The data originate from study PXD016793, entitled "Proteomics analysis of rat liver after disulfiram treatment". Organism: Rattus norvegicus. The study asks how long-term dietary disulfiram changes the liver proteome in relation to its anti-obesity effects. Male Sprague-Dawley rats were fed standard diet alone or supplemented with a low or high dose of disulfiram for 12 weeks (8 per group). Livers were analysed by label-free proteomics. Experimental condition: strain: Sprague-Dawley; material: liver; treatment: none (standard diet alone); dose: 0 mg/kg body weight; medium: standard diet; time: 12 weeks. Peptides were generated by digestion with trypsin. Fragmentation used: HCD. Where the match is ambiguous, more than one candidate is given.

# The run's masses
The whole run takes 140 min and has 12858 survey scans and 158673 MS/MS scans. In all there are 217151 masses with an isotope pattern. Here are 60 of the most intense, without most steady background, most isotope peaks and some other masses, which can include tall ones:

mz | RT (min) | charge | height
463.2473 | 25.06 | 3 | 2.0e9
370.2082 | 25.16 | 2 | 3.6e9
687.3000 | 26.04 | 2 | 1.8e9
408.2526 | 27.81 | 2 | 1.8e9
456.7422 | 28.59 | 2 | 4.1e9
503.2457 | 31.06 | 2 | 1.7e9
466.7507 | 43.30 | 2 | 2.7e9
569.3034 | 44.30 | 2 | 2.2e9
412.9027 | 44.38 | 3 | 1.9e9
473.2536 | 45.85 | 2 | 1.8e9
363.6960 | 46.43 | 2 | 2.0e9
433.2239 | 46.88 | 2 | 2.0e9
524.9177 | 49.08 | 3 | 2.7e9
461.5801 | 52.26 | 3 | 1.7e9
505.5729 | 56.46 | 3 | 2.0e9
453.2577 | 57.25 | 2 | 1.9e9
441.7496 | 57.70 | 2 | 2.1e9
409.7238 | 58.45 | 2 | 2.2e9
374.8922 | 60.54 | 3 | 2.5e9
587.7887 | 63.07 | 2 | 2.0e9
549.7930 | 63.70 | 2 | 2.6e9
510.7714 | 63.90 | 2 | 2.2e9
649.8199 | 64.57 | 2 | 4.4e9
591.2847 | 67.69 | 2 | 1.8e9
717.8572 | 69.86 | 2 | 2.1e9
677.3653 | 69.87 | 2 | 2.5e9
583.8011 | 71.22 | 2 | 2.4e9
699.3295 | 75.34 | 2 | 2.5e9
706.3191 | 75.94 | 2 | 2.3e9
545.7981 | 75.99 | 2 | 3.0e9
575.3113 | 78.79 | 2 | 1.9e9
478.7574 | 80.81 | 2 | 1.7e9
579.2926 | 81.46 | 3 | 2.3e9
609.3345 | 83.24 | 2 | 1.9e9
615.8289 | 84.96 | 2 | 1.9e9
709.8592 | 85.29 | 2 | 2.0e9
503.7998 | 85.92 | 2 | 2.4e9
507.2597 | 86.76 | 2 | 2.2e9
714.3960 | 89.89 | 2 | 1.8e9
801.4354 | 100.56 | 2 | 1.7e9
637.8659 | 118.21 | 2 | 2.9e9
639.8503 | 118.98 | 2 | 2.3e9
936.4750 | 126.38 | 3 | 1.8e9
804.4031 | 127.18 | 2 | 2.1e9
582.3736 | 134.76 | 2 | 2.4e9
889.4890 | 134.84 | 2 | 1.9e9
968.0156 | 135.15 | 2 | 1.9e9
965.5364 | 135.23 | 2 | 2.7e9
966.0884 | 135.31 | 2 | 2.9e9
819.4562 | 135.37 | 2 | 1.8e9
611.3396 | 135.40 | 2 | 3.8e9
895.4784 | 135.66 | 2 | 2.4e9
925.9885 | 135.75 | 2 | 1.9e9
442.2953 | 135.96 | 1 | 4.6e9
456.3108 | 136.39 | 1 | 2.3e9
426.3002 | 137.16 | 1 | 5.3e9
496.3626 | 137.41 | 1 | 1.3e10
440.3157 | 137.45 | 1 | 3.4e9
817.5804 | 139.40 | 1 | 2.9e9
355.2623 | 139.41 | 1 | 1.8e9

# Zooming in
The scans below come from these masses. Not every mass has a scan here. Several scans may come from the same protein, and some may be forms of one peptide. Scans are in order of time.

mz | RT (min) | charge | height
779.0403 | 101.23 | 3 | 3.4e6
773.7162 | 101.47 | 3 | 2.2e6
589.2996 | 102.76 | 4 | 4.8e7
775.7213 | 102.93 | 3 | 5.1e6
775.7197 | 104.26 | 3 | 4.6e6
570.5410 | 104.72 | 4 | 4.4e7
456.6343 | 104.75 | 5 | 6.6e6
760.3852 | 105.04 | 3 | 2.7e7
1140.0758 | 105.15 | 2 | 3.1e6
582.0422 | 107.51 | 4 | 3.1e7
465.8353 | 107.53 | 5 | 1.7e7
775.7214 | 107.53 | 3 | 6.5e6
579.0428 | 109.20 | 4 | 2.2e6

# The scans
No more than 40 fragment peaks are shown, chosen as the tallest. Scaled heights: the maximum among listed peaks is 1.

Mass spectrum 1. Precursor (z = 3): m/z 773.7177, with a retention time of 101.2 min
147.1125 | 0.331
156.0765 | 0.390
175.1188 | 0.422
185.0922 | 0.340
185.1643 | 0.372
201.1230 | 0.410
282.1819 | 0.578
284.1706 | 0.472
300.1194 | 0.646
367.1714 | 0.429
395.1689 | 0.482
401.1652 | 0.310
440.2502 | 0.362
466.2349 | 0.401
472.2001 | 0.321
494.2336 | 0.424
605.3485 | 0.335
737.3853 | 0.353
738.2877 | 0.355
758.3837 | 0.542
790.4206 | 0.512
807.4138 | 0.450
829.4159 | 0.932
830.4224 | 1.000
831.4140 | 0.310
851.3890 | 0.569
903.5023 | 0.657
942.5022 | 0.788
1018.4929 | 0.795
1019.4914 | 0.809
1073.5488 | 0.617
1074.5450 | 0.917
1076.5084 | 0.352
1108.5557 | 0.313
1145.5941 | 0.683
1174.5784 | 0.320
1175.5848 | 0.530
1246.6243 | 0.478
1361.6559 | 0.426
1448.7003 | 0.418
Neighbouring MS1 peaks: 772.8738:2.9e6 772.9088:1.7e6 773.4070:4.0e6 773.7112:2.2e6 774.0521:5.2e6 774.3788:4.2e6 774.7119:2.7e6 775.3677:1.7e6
Putative IDs: no confident match

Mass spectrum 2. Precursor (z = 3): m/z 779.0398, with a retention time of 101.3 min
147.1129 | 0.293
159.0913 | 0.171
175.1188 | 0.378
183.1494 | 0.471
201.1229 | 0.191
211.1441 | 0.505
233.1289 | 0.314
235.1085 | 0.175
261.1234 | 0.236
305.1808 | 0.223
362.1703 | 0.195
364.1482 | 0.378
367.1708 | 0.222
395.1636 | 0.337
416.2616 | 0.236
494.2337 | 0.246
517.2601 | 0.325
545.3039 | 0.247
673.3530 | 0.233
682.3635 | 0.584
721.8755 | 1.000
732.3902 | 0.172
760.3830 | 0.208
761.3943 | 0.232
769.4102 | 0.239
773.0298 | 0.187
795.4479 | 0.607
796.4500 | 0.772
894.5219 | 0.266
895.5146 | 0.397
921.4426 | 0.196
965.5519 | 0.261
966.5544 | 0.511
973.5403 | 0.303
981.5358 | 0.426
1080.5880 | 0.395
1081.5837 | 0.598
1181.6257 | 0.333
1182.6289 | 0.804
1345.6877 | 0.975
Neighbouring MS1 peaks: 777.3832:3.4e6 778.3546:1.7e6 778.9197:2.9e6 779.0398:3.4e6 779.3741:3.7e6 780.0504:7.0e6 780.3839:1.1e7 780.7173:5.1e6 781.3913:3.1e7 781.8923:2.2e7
Putative IDs: not identified

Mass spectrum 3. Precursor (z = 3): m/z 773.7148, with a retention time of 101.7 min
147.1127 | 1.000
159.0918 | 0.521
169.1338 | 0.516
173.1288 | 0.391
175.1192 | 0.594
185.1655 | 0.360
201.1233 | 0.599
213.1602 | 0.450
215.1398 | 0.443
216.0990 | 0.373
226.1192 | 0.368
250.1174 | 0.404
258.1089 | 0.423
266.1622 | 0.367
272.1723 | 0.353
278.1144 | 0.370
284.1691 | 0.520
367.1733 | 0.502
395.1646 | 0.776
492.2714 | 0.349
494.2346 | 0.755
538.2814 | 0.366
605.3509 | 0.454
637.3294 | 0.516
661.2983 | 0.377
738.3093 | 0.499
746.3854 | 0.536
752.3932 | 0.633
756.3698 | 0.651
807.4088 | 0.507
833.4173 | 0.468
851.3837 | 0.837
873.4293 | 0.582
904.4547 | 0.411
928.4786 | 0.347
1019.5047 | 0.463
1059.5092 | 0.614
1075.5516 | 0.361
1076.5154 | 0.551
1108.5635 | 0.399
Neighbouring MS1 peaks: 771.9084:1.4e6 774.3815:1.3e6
Putative IDs: none found

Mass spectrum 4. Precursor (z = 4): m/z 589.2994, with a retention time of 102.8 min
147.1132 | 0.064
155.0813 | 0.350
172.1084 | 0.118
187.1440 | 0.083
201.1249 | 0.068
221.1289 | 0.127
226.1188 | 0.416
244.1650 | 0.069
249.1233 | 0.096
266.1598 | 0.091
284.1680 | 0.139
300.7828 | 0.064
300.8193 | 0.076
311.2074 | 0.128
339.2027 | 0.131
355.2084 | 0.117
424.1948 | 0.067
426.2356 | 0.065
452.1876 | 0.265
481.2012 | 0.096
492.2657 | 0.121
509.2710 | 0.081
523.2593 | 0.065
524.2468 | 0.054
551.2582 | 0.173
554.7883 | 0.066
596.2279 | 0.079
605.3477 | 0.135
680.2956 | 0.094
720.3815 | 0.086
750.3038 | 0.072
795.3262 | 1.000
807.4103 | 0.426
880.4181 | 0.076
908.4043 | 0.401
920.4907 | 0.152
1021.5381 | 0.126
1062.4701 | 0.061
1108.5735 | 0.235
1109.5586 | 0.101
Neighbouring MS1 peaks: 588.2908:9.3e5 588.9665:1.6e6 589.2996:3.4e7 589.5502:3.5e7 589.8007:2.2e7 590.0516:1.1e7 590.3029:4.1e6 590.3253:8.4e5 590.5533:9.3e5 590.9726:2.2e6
Putative IDs:
* AADH(cam)VEDLPGALSTLSDLHAHK - tentative, 40%
* (cam)-AADHVEDLPGALSTLSDLHAHK - speculative, 30%
From: Hemoglobin subunit alpha-1/2 (Hba1, P01946) (or a close relative), if the peptide is right
Assigned peaks, assuming the first: 147.1132 y1; 284.1680 y2; 355.2084 y3; 492.2657 y4; 605.3477 y5; 720.3815 y6; 807.4103 y7; 920.4907 y8; 1021.5381 y9; 1108.5735 y10; 554.7883 y10++; 452.1876 b4; 551.2582 b5; 680.2956 b6; 795.3262 b7; 908.4043 b8; 1062.4701 b10; 266.1598 y2-H2O; 424.1948 a4; 523.2593 a5; 880.4181 a8; 155.0813 int PG; 226.1188 int PGA; 339.2027 int LPGA; 426.2356 int PGALS

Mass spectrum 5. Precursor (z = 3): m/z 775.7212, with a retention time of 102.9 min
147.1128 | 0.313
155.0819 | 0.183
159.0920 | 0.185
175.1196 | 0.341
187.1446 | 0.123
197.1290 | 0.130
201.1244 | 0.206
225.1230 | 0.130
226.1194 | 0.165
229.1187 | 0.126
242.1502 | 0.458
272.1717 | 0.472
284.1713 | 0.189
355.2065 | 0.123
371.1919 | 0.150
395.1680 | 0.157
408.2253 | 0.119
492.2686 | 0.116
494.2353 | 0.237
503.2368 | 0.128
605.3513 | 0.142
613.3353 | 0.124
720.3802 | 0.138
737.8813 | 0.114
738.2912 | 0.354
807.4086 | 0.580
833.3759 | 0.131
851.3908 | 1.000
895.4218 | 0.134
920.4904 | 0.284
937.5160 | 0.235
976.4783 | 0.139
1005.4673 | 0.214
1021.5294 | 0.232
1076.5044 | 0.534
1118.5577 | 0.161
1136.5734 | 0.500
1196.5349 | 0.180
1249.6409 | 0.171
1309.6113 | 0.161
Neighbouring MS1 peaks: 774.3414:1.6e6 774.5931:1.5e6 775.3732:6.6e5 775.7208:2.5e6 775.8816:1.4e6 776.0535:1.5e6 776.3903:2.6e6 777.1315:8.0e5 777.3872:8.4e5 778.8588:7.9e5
Putative IDs:
* AADHVEDLPGALS(fo)TLSDLHAHK - fair, 80%
* AADHVEDLPGALST(fo)LSDLHAHK - speculative, 5%
From: Hemoglobin subunit alpha-1/2 (Hba1, P01946) (or a close relative)
Assigned peaks, assuming the first: 147.1128 y1; 284.1713 y2; 355.2065 y3; 492.2686 y4; 605.3513 y5; 720.3802 y6; 807.4086 y7; 920.4904 y8; 1021.5294 y9; 1136.5734 y10; 1249.6409 y11; 737.8813 y14++; 395.1680 b4; 494.2353 b5; 738.2912 b7; 851.3908 b8; 1005.4673 b10; 503.2368 b10++; 1076.5044 b11; 1118.5577 y10-H2O; 833.3759 b8-H2O; 155.0819 int PG; 201.1244 int LS; 226.1194 int PGA; 229.1187 int VE; 242.1502 int GAL

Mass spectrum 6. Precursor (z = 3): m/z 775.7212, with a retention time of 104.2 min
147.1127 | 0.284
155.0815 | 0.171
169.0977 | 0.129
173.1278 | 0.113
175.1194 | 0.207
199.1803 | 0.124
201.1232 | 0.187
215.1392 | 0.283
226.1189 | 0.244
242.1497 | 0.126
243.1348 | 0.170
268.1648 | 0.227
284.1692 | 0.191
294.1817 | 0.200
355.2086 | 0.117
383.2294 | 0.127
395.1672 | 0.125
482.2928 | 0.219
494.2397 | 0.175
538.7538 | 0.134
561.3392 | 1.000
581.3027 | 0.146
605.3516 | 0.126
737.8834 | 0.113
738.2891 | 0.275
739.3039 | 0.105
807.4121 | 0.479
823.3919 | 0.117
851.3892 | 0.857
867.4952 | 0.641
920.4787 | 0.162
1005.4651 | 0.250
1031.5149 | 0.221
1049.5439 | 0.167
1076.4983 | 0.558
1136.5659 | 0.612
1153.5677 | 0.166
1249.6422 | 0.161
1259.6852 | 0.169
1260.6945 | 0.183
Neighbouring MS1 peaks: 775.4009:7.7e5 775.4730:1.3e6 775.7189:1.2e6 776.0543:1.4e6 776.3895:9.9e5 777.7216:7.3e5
Putative IDs:
* AADHVEDLPGALST(fo)LSDLHAHK - fair, 75%
* AADHVEDLPGALS(fo)TLSDLHAHK - speculative, 10%
From: Hemoglobin subunit alpha-1/2 (Hba1, P01946) (or a close relative)
Assigned peaks, assuming the first: 147.1127 y1; 284.1692 y2; 355.2086 y3; 605.3516 y5; 807.4121 y7; 1049.5439 y9; 1136.5659 y10; 1249.6422 y11; 737.8834 y14++; 395.1672 b4; 494.2397 b5; 851.3892 b8; 1005.4651 b10; 1076.4983 b11; 538.7538 b11++; 1031.5149 y9-H2O; 823.3919 a8; 155.0815 int PG; 173.1278 int LS-CO; 201.1232 int LS; 215.1392 int T(fo)L-CO; 226.1189 int PGA; 242.1497 int GAL; 243.1348 int T(fo)L; 268.1648 int LPG

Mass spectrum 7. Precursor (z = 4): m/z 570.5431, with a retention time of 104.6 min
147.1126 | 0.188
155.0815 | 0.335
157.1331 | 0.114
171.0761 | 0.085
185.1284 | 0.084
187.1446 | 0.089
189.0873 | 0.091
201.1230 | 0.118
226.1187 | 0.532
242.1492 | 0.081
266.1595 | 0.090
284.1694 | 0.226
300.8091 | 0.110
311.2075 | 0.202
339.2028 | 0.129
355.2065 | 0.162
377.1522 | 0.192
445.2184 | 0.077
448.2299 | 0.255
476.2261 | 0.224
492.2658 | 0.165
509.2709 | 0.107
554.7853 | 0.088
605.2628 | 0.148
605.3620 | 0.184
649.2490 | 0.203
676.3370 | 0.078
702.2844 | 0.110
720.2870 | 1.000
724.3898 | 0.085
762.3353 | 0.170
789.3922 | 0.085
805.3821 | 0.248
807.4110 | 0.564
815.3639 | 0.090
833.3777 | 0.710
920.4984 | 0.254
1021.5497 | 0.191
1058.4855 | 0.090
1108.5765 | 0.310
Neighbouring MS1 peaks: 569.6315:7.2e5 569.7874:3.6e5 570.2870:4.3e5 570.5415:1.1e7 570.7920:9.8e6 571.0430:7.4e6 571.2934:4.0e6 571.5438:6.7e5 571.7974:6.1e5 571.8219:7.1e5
Putative IDs:
* AAD(-h2o)HVEDLPGALSTLSDLHAHK - good, 85%
From: Hemoglobin subunit alpha-1/2 (Hba1, P01946) (or a close relative)
Assigned peaks: 147.1126 y1; 284.1694 y2; 355.2065 y3; 492.2658 y4; 605.3620 y5; 807.4110 y7; 920.4984 y8; 1021.5497 y9; 1108.5765 y10; 554.7853 y10++; 377.1522 b4; 476.2261 b5; 605.2628 b6; 720.2870 b7; 833.3777 b8; 1058.4855 b11; 266.1595 y2-H2O; 789.3922 y7-H2O; 702.2844 b7-H2O; 815.3639 b8-H2O; 448.2299 a5; 805.3821 a8; 155.0815 int PG; 157.1331 int AL-CO; 171.0761 int ST-H2O; 185.1284 int AL; 189.0873 int ST; 201.1230 int LS; 226.1187 int PGA; 242.1492 int GAL; 339.2028 int LPGA

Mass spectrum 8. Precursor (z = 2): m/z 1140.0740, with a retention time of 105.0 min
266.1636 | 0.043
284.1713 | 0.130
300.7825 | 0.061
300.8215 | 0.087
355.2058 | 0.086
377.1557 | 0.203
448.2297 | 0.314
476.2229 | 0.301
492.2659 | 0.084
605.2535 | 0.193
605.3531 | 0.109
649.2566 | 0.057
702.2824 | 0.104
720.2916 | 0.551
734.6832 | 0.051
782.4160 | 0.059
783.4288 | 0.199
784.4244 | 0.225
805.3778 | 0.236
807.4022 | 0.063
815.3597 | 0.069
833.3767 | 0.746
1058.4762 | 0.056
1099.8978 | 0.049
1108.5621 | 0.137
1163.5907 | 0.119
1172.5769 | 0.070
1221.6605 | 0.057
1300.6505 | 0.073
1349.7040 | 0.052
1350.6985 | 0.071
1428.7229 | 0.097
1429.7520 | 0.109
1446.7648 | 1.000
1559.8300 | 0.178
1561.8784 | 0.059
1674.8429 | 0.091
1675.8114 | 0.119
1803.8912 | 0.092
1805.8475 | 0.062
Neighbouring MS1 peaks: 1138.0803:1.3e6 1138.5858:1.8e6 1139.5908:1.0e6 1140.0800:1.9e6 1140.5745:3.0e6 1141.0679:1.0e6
Same neutral mass as scan 7, at another charge and at about the same time. The peaks in common include scan 7's b8, b11, y2, y3, y4, y5, y7 and y10.
Putative IDs:
* AAD(-h2o)HVEDLPGALSTLSDLHAHK - good, 85%
From: Hemoglobin subunit alpha-1/2 (Hba1, P01946) (or a close relative)
Assigned peaks: 284.1713 y2; 355.2058 y3; 492.2659 y4; 605.3531 y5; 807.4022 y7; 1108.5621 y10; 1221.6605 y11; 1349.7040 y13; 1446.7648 y14; 1559.8300 y15; 1803.8912 y17; 377.1557 b4; 476.2229 b5; 720.2916 b7; 833.3767 b8; 1058.4762 b11; 1429.7520 y14-NH3; 702.2824 b7-H2O; 815.3597 b8-H2O; 448.2297 a5; 805.3778 a8; 1350.6985 y13 iso1

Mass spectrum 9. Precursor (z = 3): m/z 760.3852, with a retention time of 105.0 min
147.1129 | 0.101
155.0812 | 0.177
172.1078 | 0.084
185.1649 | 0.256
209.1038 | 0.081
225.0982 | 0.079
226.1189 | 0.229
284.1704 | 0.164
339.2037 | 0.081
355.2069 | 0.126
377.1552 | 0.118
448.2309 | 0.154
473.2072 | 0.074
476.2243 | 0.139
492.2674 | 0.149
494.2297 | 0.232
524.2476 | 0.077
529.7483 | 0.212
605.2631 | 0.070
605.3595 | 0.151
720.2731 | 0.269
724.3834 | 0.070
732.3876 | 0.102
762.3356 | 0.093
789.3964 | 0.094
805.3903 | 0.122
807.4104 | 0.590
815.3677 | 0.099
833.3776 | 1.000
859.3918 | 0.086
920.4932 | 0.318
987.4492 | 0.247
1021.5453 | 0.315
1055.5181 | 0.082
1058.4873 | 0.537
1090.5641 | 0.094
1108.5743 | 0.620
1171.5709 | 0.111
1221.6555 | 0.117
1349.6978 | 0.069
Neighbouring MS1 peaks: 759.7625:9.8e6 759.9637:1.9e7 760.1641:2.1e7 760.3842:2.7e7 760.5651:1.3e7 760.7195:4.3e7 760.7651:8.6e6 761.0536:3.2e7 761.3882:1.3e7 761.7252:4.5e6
Same neutral mass as scan 8, in a different charge state and at about the same time. The peaks in common include that scan's b8, b11, y2, y3, y4, y7, y10 and y11.
Putative IDs:
* AAD(-h2o)HVEDLPGALSTLSDLHAHK - fair, 80%
From: Hemoglobin subunit alpha-1/2 (Hba1, P01946) (or a close relative), if the peptide is right
Assigned peaks: 147.1129 y1; 284.1704 y2; 355.2069 y3; 492.2674 y4; 807.4104 y7; 920.4932 y8; 1021.5453 y9; 1108.5743 y10; 1221.6555 y11; 377.1552 b4; 476.2243 b5; 605.2631 b6; 833.3776 b8; 987.4492 b10; 494.2297 b10++; 1058.4873 b11; 529.7483 b11++; 1171.5709 b12; 789.3964 y7-H2O; 1090.5641 y10-H2O; 815.3677 b8-H2O; 448.2309 a5; 155.0812 int PG; 209.1038 int HA; 226.1189 int PGA; 339.2037 int LPGA

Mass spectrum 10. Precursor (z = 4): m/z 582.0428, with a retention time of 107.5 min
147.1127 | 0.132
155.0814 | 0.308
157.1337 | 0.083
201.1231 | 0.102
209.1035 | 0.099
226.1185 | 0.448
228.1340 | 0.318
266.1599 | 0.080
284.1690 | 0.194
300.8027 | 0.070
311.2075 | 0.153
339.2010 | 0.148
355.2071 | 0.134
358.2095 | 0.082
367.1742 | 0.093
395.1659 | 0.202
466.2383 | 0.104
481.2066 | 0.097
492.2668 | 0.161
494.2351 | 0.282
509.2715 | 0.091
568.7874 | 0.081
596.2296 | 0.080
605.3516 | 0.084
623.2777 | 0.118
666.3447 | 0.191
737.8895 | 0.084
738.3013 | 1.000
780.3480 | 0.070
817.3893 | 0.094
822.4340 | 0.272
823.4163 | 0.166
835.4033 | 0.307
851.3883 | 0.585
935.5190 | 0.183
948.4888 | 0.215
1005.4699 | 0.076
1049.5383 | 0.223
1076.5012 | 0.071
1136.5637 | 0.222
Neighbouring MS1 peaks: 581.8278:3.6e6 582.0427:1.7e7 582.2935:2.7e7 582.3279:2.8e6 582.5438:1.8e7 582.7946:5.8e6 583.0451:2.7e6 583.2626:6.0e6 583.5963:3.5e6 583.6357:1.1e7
Compared with scan 7, this peptide measures about 46.00 Da heavier. Recurring here: that scan's y1, y2, y3, y4 and y5.
Putative IDs:
* AADHVEDLPGALSTLS(fo)DLHAHK - good, 90%
From: Hemoglobin subunit alpha-1/2 (Hba1, P01946) (or a close relative)
Assigned peaks: 147.1127 y1; 284.1690 y2; 355.2071 y3; 492.2668 y4; 605.3516 y5; 835.4033 y7; 948.4888 y8; 1049.5383 y9; 1136.5637 y10; 568.7874 y10++; 737.8895 y14++; 395.1659 b4; 494.2351 b5; 623.2777 b6; 738.3013 b7; 851.3883 b8; 1005.4699 b10; 1076.5012 b11; 266.1599 y2-H2O; 817.3893 y7-H2O; 466.2383 y8-NH3++; 367.1742 a4; 155.0814 int PG; 201.1231 int LS; 209.1035 int HA; 226.1185 int PGA; 339.2010 int LPGA; 481.2066 int DHVE

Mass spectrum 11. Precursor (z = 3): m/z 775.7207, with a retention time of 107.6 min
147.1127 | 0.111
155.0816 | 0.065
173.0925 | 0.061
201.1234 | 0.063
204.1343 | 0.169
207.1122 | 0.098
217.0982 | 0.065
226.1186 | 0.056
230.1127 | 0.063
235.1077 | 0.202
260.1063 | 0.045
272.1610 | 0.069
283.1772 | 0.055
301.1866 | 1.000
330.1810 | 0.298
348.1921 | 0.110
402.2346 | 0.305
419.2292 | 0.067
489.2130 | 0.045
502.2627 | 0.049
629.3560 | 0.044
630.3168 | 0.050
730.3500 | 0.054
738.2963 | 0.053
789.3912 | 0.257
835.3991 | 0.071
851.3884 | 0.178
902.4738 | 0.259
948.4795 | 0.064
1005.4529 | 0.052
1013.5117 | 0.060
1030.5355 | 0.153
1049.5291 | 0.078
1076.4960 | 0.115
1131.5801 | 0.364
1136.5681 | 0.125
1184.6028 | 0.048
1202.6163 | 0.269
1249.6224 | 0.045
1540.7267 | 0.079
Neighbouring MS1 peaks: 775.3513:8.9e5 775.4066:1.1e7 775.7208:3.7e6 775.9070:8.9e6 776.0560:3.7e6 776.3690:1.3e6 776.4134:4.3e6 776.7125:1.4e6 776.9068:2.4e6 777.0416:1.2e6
Putative IDs:
* AADHVEDLPGALSTLS(fo)DLHAHK - speculative, 35%
From: Hemoglobin subunit alpha-1/2 (Hba1, P01946) (or a close relative), if the peptide is right
Assigned peaks: 147.1127 y1; 835.3991 y7; 948.4795 y8; 1049.5291 y9; 1136.5681 y10; 1249.6224 y11; 738.2963 b7; 851.3884 b8; 1005.4529 b10; 1076.4960 b11; 230.1127 a3

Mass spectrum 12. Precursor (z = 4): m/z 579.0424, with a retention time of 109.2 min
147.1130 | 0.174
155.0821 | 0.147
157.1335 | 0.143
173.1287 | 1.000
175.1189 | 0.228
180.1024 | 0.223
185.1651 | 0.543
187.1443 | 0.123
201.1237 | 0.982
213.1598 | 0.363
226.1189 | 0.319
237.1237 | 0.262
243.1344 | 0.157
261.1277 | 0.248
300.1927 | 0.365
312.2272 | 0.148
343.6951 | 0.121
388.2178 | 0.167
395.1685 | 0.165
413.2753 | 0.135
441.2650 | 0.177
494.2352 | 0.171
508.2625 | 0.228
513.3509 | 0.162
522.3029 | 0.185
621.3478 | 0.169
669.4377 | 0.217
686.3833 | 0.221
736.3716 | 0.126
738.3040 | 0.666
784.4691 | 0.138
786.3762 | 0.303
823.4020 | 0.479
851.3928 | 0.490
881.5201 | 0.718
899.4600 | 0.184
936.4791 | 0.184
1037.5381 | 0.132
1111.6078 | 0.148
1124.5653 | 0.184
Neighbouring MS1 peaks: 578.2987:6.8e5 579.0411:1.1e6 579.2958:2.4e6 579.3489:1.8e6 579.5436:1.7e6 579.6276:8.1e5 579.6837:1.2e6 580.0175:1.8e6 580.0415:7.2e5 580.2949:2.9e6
Putative IDs:
* AADHVEDLPGALSTLSDLH(ox)AHK - speculative, 35%
* AADHVEDLPGALSTLSDLHAH(ox)K - speculative, 35%
From: Hemoglobin subunit alpha-1/2 (Hba1, P01946) (or a close relative), if the peptide is right
Assigned peaks, assuming the first: 147.1130 y1; 508.2625 y4; 621.3478 y5; 736.3716 y6; 823.4020 y7; 936.4791 y8; 1037.5381 y9; 1124.5653 y10; 395.1685 b4; 494.2352 b5; 738.3040 b7; 851.3928 b8; 226.1189 int PGA

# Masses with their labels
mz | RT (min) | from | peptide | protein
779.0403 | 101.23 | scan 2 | no label | -
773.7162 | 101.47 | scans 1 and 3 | no label | -
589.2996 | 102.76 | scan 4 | AADH(cam)VEDLPGALSTLSDLHAHK (only a guess) | Hba1 (or a close relative), if the peptide is right
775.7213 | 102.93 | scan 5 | AADHVEDLPGALS(fo)TLSDLHAHK (site uncertain) | Hba1 (or a close relative)
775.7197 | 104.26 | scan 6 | AADHVEDLPGALST(fo)LSDLHAHK (site uncertain) | Hba1 (or a close relative)
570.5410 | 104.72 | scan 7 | AAD(-h2o)HVEDLPGALSTLSDLHAHK | Hba1 (or a close relative)
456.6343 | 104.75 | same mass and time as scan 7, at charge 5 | AAD(-h2o)HVEDLPGALSTLSDLHAHK | Hba1 (or a close relative)
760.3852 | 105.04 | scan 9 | AAD(-h2o)HVEDLPGALSTLSDLHAHK (uncertain) | Hba1 (or a close relative), if the peptide is right
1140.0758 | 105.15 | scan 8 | AAD(-h2o)HVEDLPGALSTLSDLHAHK | Hba1 (or a close relative)
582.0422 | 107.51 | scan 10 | AADHVEDLPGALSTLS(fo)DLHAHK | Hba1 (or a close relative)
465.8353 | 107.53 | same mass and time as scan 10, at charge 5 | AADHVEDLPGALSTLS(fo)DLHAHK | Hba1 (or a close relative)
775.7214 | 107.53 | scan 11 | AADHVEDLPGALSTLS(fo)DLHAHK (only a guess) | Hba1 (or a close relative), if the peptide is right
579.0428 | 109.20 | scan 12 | AADHVEDLPGALSTLSDLH(ox)AHK (only a guess) | Hba1 (or a close relative), if the peptide is right